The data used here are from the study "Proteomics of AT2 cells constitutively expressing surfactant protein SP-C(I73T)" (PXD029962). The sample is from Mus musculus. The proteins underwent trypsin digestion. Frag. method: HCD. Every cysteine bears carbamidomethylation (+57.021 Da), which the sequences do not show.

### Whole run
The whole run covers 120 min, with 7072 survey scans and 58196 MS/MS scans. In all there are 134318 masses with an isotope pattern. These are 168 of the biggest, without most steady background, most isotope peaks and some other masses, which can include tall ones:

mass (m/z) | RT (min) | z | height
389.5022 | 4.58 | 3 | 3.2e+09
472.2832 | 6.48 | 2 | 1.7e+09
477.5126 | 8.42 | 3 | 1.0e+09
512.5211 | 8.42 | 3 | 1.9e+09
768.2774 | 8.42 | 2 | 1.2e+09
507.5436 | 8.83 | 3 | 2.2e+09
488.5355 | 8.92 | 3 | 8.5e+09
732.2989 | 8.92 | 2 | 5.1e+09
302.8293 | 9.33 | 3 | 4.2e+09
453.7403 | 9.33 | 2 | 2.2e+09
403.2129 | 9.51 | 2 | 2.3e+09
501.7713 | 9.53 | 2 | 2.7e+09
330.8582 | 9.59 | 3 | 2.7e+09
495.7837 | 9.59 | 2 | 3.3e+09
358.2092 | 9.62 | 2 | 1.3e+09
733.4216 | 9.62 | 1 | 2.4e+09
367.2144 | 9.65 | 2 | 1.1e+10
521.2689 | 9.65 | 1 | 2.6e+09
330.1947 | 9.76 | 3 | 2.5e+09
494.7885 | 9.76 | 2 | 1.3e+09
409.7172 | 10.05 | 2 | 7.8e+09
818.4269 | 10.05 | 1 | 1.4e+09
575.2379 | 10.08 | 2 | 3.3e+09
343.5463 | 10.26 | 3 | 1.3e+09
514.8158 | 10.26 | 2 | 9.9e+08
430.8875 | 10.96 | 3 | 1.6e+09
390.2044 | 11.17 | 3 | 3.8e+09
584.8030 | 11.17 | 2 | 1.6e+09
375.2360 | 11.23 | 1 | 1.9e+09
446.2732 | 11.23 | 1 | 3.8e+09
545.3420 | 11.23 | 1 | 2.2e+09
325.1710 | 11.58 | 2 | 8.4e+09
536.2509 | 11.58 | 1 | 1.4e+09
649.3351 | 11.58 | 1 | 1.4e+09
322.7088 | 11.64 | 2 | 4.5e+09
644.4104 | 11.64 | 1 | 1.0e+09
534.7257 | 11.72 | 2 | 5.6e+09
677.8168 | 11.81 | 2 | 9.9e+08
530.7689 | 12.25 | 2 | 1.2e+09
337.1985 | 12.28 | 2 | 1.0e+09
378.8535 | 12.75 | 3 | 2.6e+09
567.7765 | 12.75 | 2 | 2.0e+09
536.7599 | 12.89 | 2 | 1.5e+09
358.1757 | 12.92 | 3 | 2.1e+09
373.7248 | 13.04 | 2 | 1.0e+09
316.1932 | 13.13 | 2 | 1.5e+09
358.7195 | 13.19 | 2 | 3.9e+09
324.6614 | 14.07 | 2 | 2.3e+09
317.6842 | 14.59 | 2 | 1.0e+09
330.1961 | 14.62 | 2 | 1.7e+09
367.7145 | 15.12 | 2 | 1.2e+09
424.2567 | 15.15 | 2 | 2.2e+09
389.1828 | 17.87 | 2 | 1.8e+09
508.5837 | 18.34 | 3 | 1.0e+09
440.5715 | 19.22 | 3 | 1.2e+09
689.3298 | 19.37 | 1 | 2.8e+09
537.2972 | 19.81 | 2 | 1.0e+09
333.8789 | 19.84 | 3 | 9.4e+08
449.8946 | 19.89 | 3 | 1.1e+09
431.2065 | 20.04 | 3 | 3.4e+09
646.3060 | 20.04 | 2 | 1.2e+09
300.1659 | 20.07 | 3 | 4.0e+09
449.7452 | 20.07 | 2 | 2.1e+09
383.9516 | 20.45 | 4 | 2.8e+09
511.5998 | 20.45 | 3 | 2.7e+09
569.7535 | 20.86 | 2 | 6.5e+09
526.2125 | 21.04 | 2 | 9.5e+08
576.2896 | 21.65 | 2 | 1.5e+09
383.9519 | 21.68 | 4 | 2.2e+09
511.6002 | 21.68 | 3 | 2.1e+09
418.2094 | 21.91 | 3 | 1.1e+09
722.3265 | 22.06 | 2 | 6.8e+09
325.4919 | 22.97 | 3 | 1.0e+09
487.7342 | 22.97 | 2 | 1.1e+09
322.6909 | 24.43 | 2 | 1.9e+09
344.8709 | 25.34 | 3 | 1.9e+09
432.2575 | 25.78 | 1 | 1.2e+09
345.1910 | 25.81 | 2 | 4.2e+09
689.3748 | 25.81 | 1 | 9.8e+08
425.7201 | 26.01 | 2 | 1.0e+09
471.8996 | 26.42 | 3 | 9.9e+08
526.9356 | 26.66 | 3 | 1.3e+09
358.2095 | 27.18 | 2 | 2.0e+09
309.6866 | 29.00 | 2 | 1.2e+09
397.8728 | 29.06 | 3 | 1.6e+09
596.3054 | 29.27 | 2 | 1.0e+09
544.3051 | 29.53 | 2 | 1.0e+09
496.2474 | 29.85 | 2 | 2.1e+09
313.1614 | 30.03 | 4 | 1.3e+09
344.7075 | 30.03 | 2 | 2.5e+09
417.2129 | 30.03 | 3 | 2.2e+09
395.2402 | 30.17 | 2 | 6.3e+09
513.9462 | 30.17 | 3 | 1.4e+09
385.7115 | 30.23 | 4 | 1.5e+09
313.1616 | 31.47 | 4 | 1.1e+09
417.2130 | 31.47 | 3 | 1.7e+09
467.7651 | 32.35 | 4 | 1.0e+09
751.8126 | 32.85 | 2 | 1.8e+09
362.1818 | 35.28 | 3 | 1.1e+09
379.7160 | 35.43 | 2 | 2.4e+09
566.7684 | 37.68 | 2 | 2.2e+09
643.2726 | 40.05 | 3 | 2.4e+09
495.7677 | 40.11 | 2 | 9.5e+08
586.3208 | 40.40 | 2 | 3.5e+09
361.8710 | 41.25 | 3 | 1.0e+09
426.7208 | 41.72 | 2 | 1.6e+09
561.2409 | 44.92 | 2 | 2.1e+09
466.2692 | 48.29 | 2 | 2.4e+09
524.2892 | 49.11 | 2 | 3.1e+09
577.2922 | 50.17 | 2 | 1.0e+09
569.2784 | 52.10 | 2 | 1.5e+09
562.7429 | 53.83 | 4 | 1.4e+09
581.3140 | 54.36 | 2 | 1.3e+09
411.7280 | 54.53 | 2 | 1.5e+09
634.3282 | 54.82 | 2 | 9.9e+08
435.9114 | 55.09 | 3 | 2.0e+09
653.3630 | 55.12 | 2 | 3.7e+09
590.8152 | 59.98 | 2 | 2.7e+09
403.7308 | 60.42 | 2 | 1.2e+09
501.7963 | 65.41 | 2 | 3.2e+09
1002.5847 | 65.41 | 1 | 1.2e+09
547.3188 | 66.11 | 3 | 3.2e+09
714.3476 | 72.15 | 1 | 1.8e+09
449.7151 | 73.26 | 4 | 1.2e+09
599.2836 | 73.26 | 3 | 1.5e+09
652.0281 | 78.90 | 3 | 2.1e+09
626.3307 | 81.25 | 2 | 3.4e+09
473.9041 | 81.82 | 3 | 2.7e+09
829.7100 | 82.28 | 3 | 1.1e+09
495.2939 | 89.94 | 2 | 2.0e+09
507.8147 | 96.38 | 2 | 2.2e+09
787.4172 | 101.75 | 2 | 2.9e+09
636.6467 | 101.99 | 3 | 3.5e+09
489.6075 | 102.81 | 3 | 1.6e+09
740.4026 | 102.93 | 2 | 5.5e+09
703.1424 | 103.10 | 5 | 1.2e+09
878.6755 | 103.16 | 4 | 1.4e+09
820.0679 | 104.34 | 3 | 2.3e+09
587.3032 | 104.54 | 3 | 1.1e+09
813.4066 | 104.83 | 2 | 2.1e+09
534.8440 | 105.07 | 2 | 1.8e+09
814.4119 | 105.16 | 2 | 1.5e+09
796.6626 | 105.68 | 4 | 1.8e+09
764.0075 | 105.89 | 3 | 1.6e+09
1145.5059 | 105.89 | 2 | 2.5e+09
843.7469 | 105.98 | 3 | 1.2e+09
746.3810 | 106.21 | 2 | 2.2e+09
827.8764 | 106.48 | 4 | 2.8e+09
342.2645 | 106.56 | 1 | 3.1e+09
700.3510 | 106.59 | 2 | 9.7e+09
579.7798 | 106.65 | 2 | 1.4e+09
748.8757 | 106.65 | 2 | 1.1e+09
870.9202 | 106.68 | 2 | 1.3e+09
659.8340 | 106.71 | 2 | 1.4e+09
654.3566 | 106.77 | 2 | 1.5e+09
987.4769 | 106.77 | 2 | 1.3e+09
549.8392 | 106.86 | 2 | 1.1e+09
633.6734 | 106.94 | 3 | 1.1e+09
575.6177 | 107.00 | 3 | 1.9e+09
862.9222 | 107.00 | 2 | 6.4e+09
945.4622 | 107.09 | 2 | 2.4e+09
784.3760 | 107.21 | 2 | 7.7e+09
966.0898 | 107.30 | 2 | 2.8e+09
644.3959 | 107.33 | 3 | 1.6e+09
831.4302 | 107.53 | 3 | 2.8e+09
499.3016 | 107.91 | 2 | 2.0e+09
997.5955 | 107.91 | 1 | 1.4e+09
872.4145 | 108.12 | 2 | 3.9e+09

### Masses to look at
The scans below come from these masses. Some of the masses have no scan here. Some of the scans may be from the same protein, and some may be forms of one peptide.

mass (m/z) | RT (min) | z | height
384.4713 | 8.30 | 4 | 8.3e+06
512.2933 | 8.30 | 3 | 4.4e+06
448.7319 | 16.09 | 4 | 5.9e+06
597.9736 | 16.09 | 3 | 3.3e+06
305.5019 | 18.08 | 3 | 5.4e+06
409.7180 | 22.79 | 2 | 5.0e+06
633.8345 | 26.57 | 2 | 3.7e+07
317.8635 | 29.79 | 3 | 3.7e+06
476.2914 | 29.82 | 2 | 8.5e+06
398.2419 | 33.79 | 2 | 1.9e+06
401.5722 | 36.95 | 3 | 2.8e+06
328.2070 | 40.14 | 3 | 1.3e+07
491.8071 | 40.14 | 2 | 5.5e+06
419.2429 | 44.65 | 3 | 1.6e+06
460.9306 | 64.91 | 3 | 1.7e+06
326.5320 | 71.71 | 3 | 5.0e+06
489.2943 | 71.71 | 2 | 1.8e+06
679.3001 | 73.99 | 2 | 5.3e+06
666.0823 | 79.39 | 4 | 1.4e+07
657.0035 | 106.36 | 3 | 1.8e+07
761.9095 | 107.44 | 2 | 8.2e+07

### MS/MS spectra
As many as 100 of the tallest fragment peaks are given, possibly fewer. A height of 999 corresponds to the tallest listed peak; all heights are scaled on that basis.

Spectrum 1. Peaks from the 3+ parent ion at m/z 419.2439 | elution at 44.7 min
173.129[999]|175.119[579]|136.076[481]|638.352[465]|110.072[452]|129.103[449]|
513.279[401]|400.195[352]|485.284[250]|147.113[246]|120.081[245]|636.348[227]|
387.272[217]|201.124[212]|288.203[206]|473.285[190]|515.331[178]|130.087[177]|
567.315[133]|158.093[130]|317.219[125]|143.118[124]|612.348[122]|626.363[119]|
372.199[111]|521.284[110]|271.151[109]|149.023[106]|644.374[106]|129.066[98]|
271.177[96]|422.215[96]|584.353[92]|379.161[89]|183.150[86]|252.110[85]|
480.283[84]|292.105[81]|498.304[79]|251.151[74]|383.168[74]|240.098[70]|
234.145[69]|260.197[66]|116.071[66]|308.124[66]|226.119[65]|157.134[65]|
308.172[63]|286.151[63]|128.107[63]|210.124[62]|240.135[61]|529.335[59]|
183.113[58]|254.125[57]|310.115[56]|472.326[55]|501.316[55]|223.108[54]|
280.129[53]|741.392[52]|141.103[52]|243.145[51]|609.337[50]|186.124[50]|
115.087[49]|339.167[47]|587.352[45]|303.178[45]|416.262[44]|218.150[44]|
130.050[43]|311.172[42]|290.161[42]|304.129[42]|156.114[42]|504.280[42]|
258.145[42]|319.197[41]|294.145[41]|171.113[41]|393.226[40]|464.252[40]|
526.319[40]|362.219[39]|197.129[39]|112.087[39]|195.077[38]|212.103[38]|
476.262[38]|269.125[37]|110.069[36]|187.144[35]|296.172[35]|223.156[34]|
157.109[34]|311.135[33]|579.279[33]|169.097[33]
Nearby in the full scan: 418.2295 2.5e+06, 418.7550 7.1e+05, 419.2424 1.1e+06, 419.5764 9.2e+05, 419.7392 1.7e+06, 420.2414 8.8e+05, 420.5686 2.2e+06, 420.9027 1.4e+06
Matched peaks:
112.087: imm R-NH3
157.109: y1-H2O
158.093: y1-NH3
175.119: y1
254.125: b2-NH3
271.151: b2
271.177: y2-NH3
288.203: y2
372.199: a3
383.168: b3-NH3
387.272: y3
400.195: b3
485.284: a4
498.304: y4-NH3
513.279: b4
515.331: y4
584.353: a5
612.348: b5
626.363: y5-H2O
644.374: y5
741.392: b6
Candidate sequences:
  NREIVEQVIR [high, 99%]

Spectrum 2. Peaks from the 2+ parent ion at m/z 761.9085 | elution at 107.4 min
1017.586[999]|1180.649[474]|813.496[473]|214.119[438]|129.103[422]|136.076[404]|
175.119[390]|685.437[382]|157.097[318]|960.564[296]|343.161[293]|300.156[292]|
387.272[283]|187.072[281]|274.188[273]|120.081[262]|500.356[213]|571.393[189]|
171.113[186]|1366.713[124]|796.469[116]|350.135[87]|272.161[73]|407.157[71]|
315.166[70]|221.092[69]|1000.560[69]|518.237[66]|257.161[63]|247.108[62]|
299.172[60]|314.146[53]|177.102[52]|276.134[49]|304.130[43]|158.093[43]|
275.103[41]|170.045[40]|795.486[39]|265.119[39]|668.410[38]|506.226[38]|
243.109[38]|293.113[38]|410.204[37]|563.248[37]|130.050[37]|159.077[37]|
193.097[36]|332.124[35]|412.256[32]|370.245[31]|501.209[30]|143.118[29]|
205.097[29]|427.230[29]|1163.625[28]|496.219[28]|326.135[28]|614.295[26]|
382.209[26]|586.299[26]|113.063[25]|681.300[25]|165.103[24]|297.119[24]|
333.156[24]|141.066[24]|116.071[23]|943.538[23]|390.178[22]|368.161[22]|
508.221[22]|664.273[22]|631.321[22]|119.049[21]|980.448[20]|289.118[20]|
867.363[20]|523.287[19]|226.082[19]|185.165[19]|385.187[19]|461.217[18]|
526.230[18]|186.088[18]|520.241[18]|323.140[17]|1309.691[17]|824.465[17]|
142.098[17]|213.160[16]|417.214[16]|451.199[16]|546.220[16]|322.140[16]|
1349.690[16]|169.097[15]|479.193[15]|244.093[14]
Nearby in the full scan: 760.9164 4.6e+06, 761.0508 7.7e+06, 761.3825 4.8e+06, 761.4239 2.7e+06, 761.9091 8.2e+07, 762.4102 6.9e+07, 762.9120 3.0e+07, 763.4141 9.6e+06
Matched peaks: -
Candidate sequences: unknown

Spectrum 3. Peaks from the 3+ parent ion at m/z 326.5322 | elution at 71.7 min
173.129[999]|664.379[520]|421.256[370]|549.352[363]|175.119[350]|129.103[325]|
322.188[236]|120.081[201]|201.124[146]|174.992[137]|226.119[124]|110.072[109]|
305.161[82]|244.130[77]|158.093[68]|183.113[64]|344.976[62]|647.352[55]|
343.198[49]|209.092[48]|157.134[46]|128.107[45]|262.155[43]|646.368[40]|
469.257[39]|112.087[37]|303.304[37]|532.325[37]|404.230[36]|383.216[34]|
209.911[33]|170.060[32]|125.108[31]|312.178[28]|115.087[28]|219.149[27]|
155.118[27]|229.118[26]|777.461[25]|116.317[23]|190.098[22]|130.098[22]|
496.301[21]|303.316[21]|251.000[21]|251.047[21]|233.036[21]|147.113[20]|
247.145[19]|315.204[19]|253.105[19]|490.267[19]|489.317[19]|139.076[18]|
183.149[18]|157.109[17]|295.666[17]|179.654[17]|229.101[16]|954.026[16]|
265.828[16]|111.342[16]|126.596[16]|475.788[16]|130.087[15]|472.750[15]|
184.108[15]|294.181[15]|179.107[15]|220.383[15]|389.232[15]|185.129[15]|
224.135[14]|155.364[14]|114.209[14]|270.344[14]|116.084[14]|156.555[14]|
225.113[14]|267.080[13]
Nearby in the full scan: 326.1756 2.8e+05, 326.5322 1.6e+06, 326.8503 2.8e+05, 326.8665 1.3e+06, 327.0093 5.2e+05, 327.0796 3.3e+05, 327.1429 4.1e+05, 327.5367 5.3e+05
Matched peaks:
112.087: imm R-NH3
120.081: imm F
157.109: y1-H2O
158.093: y1-NH3
173.129: a2
175.119: y1
183.113: b2-H2O
201.124: b2
219.149: int(VF-CO)
229.118: int(LD)
244.130: int(DK)
247.145: int(VF)
305.161: y2-NH3
322.188: y2
343.198: int(DKV)
389.232: y6 2+
404.230: y3-NH3
421.256: y3
490.267: int(DKVF)
532.325: y4-NH3
549.352: y4
646.368: y5-H2O
647.352: y5-NH3
664.379: y5
777.461: y6
Candidate sequences:
  LSLDKVFR [high, 99%]

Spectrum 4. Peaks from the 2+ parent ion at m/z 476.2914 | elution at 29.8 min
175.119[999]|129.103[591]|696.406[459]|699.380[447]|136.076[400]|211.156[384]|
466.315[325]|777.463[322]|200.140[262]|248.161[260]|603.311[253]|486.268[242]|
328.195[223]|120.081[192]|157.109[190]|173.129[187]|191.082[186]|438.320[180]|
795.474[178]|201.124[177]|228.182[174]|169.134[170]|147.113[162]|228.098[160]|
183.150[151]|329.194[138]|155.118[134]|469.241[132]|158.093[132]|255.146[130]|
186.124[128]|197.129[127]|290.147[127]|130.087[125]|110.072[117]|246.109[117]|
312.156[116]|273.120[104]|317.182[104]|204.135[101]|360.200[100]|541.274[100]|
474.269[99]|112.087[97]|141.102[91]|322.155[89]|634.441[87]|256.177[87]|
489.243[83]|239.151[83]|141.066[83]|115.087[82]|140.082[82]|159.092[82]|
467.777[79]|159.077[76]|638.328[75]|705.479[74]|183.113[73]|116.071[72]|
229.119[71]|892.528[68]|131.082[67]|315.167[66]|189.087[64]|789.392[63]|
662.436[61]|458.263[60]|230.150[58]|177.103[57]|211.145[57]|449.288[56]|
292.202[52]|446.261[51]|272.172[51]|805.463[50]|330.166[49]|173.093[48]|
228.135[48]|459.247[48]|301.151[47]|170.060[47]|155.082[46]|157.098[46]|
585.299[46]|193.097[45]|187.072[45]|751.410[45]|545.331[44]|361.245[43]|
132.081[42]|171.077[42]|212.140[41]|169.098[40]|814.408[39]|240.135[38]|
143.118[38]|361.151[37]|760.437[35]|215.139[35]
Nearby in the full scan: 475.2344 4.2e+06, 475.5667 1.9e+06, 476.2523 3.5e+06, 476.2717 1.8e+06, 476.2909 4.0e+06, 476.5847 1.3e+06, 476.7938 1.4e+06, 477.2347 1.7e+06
Matched peaks:
112.087: imm R-NH3
157.109: y1-H2O
158.093: y1-NH3
175.119: y1
228.182: a2
239.151: b2-NH3
256.177: b2
273.120: y2-NH3
290.147: y2
312.156: int(PVD)
438.320: a4
449.288: b4-NH3
466.315: b4
467.777: precursor-NH3 2+
469.241: y4-NH3
486.268: y4
634.441: a6
662.436: b6
696.406: y6
760.437: b7-NH3
777.463: b7
795.474: y7
Candidate sequences:
  RVPIPVDR [high, 99%]

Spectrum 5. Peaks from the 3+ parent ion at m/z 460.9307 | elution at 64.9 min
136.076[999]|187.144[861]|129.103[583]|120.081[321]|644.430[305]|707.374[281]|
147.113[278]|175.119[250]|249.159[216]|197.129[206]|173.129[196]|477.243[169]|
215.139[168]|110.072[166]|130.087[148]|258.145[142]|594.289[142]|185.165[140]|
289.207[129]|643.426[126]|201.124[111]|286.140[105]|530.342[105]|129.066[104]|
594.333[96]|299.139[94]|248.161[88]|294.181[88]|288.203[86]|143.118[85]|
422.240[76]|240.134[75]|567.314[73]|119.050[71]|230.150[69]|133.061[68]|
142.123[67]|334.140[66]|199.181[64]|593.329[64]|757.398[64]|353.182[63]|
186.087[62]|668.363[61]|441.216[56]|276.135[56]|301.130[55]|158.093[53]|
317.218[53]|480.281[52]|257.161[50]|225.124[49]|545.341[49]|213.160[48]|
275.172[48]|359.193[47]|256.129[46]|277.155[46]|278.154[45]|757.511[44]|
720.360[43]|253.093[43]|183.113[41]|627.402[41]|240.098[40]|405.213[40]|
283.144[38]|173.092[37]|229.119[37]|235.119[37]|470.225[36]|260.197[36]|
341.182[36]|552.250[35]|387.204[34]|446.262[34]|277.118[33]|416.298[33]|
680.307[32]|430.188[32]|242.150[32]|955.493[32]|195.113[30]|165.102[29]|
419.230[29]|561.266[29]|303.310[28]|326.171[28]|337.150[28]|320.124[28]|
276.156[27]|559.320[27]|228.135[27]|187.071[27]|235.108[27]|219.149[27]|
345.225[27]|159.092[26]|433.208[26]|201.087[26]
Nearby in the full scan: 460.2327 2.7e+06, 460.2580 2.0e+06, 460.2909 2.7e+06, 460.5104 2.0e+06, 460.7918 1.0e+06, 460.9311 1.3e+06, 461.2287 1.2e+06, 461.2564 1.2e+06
Matched peaks:
120.081: imm F
129.103: y1-H2O
130.087: y1-NH3
147.113: y1
197.129: y3 2+
230.150: b2
277.155: y2-NH3
294.181: y2
326.171: y6-NH3 2+
341.182: b3-H2O
359.193: b3
480.281: y4
567.314: y5
668.363: y6
Candidate sequences:
  TKEIQITSSVFK [fairly high, 90%]

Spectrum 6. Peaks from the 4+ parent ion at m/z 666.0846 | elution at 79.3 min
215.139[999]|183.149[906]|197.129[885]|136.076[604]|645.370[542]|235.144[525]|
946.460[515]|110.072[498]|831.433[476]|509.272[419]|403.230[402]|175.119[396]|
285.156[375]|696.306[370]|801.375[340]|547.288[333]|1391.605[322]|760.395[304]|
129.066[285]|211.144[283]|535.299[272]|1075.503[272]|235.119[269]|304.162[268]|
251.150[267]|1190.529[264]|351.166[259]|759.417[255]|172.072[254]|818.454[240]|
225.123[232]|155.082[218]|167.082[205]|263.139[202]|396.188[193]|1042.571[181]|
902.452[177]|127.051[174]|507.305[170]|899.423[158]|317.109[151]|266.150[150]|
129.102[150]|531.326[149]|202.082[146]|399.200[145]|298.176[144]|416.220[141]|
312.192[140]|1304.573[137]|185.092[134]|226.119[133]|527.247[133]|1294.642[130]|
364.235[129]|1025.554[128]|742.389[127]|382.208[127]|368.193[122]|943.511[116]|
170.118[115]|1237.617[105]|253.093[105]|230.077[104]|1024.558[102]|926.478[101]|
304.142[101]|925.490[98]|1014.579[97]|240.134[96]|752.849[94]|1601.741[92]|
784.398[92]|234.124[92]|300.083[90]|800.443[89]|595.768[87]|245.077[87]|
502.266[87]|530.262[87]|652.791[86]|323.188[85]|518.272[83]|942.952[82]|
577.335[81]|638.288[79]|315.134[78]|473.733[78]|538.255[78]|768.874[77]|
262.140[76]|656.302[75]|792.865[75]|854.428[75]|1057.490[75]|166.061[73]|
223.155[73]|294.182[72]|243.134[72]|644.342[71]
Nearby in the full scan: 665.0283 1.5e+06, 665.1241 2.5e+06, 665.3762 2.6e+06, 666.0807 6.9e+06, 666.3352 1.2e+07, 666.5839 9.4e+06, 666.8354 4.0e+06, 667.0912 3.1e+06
Matched peaks:
110.072: imm H
167.082: int(PS-H2O)
172.072: int(GN)
175.119: y1
183.149: int(PI-CO)
185.092: int(PS)
197.129: int(VP)
202.082: int(SN)
211.144: int(PI)
215.139: a2
223.155: int(LH-CO)
225.123: b2-H2O
230.077: int(ND)
235.119: int(HP)
243.134: b2
245.077: int(DE)
251.150: int(LH)
285.156: int(IGN)
298.176: int(PIS)
304.162: y2
317.109: int(SND)
323.188: y5 2+
364.235: int(LLH)
396.188: b4-H2O
403.230: y3
416.220: y7 2+
473.733: y8 2+
509.272: b5-H2O
527.247: int(PISND)
531.326: y4
538.255: y9 2+
595.768: y10 2+
645.370: y5
652.791: y11 2+
696.306: y12 2+
742.389: y6-H2O
752.849: y13 2+
759.417: b7-H2O
760.395: y6
792.865: y14-NH3 2+
801.375: y14 2+
831.433: y7
942.952: y17 2+
946.460: y8
1042.571: b10-H2O
1057.490: y9-H2O
1075.503: y9
1190.529: y10
1304.573: y11
1391.605: y12
1601.741: y14
Candidate sequences:
  EIGNLLHPSVPISNDEDADNKVER [high, 99%]

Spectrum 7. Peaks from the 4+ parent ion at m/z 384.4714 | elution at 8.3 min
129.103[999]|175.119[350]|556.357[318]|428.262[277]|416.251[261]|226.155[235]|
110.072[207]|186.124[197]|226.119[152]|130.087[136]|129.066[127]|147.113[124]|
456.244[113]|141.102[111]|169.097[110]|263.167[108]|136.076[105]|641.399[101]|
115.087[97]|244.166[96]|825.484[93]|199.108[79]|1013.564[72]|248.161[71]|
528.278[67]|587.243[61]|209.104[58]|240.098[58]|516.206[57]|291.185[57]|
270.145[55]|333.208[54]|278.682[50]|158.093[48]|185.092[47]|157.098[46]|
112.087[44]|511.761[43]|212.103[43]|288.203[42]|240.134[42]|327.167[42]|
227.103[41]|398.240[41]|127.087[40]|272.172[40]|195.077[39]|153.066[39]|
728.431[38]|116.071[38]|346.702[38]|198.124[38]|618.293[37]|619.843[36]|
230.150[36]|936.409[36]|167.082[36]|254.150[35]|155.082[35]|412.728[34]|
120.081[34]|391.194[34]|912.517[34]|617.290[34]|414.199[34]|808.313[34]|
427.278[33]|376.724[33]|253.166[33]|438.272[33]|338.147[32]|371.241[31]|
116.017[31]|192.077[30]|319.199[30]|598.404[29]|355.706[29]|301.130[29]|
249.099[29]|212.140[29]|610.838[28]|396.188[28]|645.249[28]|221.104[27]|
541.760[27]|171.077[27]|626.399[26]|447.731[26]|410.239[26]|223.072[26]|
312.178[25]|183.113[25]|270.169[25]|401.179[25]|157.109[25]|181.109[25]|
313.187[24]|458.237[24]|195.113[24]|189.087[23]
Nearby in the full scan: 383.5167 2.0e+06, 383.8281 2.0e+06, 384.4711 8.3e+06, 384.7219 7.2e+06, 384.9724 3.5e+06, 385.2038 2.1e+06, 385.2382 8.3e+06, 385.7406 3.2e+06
Matched peaks:
116.071: y2-NH3 2+
129.103: y1-H2O
130.087: y1-NH3
141.102: a2
147.113: y1
169.097: b2
230.150: y2-H2O
248.161: y2
312.178: b6 2+
319.199: y3
398.240: y4-H2O
416.251: y4
610.838: y12-H2O 2+
619.843: y12 2+
641.399: y6
728.431: y7
825.484: y8
912.517: y9
1013.564: y10
Candidate sequences:
  APKPQTSPSPKPATK [high, 99%]

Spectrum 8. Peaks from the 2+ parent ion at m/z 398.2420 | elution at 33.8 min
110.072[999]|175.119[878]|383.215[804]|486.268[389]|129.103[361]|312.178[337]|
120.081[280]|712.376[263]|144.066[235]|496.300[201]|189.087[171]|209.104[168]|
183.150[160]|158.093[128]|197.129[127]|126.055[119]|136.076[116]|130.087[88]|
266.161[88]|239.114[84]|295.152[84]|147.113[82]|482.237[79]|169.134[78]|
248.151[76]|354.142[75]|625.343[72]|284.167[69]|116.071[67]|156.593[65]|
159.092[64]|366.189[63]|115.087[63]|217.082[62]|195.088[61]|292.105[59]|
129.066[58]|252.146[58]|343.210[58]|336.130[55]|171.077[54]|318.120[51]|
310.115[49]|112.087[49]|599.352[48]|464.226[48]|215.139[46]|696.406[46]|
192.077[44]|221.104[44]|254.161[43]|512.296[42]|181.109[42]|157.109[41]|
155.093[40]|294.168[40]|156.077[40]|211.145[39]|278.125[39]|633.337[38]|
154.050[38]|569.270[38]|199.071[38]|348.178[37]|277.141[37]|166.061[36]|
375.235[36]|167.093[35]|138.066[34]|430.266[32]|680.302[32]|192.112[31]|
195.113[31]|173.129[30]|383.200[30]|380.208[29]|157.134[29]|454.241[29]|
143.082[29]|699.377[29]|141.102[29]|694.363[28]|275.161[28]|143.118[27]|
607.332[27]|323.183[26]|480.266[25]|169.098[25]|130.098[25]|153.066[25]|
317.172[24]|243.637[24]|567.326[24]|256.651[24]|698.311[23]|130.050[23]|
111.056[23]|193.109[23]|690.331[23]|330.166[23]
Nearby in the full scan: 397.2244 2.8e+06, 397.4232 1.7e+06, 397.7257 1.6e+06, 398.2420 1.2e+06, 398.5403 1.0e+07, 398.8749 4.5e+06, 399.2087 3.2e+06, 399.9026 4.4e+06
Relative to scan 4, the neutral mass is about 156.10 Da lighter. Shared peaks include that scan's y1, y4 and y6.
Matched peaks:
112.087: imm R-NH3
157.109: y1-H2O
158.093: y1-NH3
169.134: a2
175.119: y1
197.129: b2
243.637: y4 2+
486.268: y4
599.352: y5
696.406: y6
Candidate sequences:
  VPIPVDR [fairly high, 90%]
Further peaks fit a co-eluting peptide: DTHKSEIAHR, charge 3, m/z 398.54; its peaks: b2 217.082, y2 312.178, b3 354.142, y3 383.215, b4 482.237, y4 496.300, b5 569.270, y5 625.343, b6 698.311, y6 712.376

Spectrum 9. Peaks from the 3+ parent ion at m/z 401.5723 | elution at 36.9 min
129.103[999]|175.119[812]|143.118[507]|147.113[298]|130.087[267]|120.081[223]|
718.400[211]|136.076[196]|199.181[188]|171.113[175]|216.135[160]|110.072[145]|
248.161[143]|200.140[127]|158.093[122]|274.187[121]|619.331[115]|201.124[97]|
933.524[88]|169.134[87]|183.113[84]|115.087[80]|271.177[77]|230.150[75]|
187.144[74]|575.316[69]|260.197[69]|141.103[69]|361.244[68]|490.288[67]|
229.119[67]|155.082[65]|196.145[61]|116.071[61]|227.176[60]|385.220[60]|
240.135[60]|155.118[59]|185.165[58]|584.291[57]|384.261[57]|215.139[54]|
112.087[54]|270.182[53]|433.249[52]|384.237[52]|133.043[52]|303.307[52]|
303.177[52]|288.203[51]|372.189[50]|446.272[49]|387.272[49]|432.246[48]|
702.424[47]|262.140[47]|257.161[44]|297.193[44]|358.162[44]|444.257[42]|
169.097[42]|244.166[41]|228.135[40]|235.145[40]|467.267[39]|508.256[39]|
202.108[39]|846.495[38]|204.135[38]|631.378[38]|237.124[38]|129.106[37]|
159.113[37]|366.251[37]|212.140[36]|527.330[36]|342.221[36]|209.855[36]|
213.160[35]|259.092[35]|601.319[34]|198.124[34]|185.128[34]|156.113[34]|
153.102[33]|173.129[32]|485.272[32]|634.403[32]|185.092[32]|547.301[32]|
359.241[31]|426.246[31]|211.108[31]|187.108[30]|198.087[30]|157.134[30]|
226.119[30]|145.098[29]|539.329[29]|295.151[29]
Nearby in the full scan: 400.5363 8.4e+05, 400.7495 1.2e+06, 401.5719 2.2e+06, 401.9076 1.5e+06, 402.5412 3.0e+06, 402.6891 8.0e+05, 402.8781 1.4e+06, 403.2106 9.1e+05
Matched peaks:
116.071: y2-NH3 2+
129.103: y1-H2O
130.087: y1-NH3
143.118: a2
147.113: y1
153.102: b2-H2O
171.113: b2
230.150: y2-H2O
248.161: y2
270.182: b3
358.162: int(VEE)
361.244: y3
467.267: y8 2+
490.288: y4
601.319: y5-H2O
619.331: y5
718.400: y6
846.495: y7
933.524: y8
Candidate sequences:
  VAVSKVEELTK [high, 99%]

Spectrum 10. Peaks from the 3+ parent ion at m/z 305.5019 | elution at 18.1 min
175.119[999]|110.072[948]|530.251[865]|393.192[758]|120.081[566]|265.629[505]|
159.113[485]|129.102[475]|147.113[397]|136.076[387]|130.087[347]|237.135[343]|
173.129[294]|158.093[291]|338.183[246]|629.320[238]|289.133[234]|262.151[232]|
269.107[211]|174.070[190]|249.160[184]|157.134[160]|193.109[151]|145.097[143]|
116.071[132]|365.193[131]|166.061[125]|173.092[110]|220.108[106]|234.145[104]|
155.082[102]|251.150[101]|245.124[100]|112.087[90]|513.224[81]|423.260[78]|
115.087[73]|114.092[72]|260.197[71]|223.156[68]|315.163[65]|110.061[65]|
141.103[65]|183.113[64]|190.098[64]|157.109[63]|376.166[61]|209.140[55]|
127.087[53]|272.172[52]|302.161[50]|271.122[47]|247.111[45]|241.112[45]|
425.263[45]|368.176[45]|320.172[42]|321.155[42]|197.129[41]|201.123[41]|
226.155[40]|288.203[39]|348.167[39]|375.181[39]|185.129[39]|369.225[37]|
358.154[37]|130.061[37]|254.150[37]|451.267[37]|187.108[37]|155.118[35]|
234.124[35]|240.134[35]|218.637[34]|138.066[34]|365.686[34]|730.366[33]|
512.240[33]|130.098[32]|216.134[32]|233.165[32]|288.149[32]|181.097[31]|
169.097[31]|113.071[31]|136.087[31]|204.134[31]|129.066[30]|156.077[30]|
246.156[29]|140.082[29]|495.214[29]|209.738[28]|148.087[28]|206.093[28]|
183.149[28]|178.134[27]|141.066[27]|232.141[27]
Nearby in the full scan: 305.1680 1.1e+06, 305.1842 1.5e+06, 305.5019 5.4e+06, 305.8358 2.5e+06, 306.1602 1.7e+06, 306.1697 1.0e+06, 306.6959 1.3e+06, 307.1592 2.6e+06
Matched peaks:
110.072: imm H
112.087: imm R-NH3
145.097: int(AT-CO)
155.082: int(AT-H2O)
157.109: y1-H2O
157.134: a2
158.093: y1-NH3
173.092: int(AT)
173.129: int(TV-CO)
175.119: y1
183.113: int(TV-H2O)
185.129: b2
201.123: int(TV)
209.140: int(VH-CO)
237.135: int(VH)
241.112: int(HM-CO)
245.124: y2-NH3
262.151: y2
265.629: y4 2+
269.107: int(HM)
315.163: y5 2+
320.172: int(TVH-H2O)
338.183: int(TVH)
365.686: y6 2+
368.176: int(VHM)
375.181: y3-H2O
376.166: y3-NH3
393.192: y3
512.240: y4-H2O
513.224: y4-NH3
530.251: y4
629.320: y5
730.366: y6
Candidate sequences:
  LATVHMSR [high, 99%]

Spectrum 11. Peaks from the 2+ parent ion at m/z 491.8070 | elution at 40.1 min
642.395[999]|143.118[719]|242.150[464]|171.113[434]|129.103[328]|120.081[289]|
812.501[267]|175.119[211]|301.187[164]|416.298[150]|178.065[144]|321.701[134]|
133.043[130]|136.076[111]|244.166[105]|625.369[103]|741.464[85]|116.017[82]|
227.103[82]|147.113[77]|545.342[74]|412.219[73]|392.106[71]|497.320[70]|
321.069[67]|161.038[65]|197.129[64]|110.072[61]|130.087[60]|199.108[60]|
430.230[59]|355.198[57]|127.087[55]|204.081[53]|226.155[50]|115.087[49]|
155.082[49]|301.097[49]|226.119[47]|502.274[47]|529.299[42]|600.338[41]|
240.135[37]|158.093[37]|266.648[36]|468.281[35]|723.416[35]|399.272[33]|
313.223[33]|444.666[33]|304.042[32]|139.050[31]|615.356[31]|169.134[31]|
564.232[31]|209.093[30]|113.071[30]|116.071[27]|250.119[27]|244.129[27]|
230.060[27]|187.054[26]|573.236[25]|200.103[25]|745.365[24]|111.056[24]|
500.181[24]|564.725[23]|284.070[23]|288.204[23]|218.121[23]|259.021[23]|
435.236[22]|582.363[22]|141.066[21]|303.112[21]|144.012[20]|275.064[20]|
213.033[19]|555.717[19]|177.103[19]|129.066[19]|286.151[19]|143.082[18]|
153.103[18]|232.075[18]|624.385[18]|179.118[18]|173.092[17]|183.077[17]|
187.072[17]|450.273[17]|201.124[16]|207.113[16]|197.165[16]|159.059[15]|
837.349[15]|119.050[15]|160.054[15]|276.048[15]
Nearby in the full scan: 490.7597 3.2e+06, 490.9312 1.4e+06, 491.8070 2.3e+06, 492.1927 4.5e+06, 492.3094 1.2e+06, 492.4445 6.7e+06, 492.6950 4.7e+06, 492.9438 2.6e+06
Matched peaks:
143.118: a2
153.103: b2-H2O
158.093: y1-NH3
169.134: int(VP-CO)
171.113: b2
175.119: y1
197.129: int(VP)
199.108: int(PE-CO)
209.093: int(PE-H2O)
227.103: int(PE)
242.150: b3
288.204: y2
321.701: y5 2+
355.198: int(PEK)
399.272: y3-NH3
416.298: y3
468.281: int(PEKL)
545.342: y4
624.385: y5-H2O
625.369: y5-NH3
642.395: y5
741.464: y6
812.501: y7
Candidate sequences:
  GIAVPEKLR [high, 99%]

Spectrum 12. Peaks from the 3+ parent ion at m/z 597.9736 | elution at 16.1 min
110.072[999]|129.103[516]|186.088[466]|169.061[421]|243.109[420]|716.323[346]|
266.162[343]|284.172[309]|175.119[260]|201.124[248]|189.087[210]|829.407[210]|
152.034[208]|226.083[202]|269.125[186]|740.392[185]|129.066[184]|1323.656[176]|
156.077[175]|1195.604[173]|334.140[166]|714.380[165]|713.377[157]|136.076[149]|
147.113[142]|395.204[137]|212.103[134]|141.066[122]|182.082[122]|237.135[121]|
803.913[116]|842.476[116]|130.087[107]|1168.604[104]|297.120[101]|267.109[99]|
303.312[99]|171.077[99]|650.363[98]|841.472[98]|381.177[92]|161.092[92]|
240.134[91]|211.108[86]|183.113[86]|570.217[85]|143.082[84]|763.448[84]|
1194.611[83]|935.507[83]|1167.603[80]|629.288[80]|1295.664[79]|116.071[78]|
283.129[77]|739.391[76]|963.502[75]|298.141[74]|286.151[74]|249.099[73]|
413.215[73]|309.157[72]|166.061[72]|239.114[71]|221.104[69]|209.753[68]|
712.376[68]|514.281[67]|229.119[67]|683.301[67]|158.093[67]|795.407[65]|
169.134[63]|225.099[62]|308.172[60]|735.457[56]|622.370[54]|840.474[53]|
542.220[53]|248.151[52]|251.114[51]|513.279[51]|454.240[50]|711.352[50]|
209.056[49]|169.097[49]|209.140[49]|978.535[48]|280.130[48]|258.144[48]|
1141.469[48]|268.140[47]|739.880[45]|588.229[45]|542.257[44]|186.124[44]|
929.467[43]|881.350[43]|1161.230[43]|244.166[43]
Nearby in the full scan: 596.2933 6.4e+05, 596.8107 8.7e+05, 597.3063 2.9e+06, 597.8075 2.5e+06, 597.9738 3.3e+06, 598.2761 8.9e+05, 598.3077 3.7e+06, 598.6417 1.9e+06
Matched peaks:
110.072: imm H
129.103: y1-H2O
130.087: y1-NH3
147.113: y1
158.093: a2
169.061: b2-NH3
186.088: b2
225.099: b3-H2O
226.083: b3-NH3
240.134: int(APA)
243.109: b3
266.162: y2-H2O
284.172: y2
297.120: b4-NH3
395.204: y3-H2O
413.215: y3
454.240: int(PARE)
542.257: y4
629.288: y5
650.363: int(PAREPV)
716.323: y6
739.880: y13 2+
795.407: y15-NH3 2+
803.913: y15 2+
829.407: y7
935.507: a10
963.502: b10
Candidate sequences:
  GQGAPAREPVISSEEHK [high, 99%]

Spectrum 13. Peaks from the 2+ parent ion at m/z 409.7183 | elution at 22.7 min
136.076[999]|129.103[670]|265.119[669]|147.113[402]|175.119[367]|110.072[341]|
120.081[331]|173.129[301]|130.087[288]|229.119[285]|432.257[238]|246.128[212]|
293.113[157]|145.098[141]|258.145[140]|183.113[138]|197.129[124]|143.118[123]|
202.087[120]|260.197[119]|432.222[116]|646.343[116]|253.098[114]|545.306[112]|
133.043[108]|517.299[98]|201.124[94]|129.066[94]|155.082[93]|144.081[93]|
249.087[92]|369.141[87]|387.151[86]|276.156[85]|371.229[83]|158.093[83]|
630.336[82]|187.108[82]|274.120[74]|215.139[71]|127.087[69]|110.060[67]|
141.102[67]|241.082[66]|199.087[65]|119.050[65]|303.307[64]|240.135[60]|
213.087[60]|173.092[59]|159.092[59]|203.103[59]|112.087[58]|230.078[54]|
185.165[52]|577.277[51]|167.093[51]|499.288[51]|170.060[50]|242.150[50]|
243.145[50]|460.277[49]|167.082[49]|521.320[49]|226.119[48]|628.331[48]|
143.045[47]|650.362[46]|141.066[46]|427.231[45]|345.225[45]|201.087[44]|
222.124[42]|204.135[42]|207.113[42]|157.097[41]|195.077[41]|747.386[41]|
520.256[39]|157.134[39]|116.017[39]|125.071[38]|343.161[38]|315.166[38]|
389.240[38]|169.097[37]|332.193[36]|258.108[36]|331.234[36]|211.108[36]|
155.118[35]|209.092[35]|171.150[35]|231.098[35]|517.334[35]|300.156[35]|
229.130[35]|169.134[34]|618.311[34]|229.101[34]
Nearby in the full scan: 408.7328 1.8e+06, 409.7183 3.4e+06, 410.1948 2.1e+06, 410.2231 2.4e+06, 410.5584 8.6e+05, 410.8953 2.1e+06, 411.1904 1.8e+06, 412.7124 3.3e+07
Matched peaks:
129.103: y1-H2O
130.087: y1-NH3
145.098: a2
147.113: y1
155.082: b2-H2O
173.092: b2
260.197: y2
371.229: y3-NH3
499.288: y4-H2O
517.299: y4
628.331: y5-H2O
646.343: y5
747.386: y6
Candidate sequences:
  ATEEQLK [medium, 80%]
  SLNDLEK [very low, 15%]
The evidence is split between these peptides.

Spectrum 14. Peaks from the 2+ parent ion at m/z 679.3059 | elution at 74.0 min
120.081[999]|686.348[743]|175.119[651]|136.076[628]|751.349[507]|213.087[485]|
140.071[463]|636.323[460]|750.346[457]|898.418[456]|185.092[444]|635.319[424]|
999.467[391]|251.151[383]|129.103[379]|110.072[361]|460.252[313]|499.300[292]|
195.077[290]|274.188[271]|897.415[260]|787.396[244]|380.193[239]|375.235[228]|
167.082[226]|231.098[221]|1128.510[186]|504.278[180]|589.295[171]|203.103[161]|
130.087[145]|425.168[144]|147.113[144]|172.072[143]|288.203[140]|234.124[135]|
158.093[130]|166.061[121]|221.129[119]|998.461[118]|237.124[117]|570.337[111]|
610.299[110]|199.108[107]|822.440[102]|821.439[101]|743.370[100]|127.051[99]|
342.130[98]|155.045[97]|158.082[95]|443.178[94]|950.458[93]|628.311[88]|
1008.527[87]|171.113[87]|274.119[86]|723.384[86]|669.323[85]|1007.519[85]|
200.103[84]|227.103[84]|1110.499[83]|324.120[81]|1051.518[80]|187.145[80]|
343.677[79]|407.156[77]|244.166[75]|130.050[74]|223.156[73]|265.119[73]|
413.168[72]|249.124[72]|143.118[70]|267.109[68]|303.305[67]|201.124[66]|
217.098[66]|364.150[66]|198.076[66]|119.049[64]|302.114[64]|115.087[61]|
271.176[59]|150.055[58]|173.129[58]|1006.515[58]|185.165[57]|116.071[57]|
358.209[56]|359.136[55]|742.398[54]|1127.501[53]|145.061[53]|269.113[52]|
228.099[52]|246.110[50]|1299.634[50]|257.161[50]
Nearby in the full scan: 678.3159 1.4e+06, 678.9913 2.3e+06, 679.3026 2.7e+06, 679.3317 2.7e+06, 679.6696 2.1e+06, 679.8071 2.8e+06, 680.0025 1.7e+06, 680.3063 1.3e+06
Matched peaks:
120.081: imm F
158.093: y1-NH3
175.119: y1
203.103: a2
213.087: b2-H2O
231.098: b2
271.176: y2-NH3
288.203: y2
342.130: b3-H2O
358.209: y3-NH3
364.150: int(TFD)
375.235: y3
443.178: b4-H2O
504.278: y4
635.319: y5
750.346: y6
897.415: y7
998.461: y8
1127.501: y9
Candidate sequences:
  ETETFDMESLR [high, 99%]
Further peaks fit a co-eluting peptide: GNFGGSFAGSFGGAGGHAPGVAR, charge 3, m/z 678.99; its peaks: b2 172.072, y5 499.300, y6 570.337, y9 821.439, y12 1006.515

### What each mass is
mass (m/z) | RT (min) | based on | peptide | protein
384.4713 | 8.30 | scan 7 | APKPQTSPSPKPATK | Cap1
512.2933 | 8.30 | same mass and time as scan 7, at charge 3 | APKPQTSPSPKPATK | Cap1
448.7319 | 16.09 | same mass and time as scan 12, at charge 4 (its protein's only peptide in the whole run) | GQGAPAREPVISSEEHK | Cfap298 (rests on one peptide)
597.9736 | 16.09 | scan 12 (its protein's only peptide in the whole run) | GQGAPAREPVISSEEHK | Cfap298 (rests on one peptide)
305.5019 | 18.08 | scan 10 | LATVHMSR | Clptm1
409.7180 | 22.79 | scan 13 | ATEEQLK (uncertain) | ALB of Bos taurus (or a close relative), a contaminant, if the peptide is right
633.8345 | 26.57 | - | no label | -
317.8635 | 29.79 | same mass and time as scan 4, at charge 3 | RVPIPVDR | Gpd2
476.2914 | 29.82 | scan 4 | RVPIPVDR | Gpd2
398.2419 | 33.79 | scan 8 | VPIPVDR | Gpd2
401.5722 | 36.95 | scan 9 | VAVSKVEELTK | Sclt1
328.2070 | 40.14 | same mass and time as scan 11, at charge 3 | GIAVPEKLR | Sars1
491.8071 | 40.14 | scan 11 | GIAVPEKLR | Sars1
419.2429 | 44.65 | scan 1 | NREIVEQVIR | Hykk
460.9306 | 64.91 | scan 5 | TKEIQITSSVFK | Cfap300
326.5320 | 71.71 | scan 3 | LSLDKVFR | Stoml2
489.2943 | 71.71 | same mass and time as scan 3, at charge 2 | LSLDKVFR | Stoml2
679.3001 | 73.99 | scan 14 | ETETFDMESLR | Taok3
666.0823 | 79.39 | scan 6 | EIGNLLHPSVPISNDEDADNKVER | Sars1
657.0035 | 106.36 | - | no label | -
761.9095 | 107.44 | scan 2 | no label | -

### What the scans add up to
- Scans 4 and 8: 2 peptides of Glycerol-3-phosphate dehydrogenase, mitochondrial (Gpd2, Q64521). These scans cover residues 715-722 of its 727 residues.
- Scans 6 and 11: 2 peptides of Serine--tRNA ligase, cytoplasmic (Sars1, P26638). These scans cover residues 134-157 and 449-457 of its 512 residues.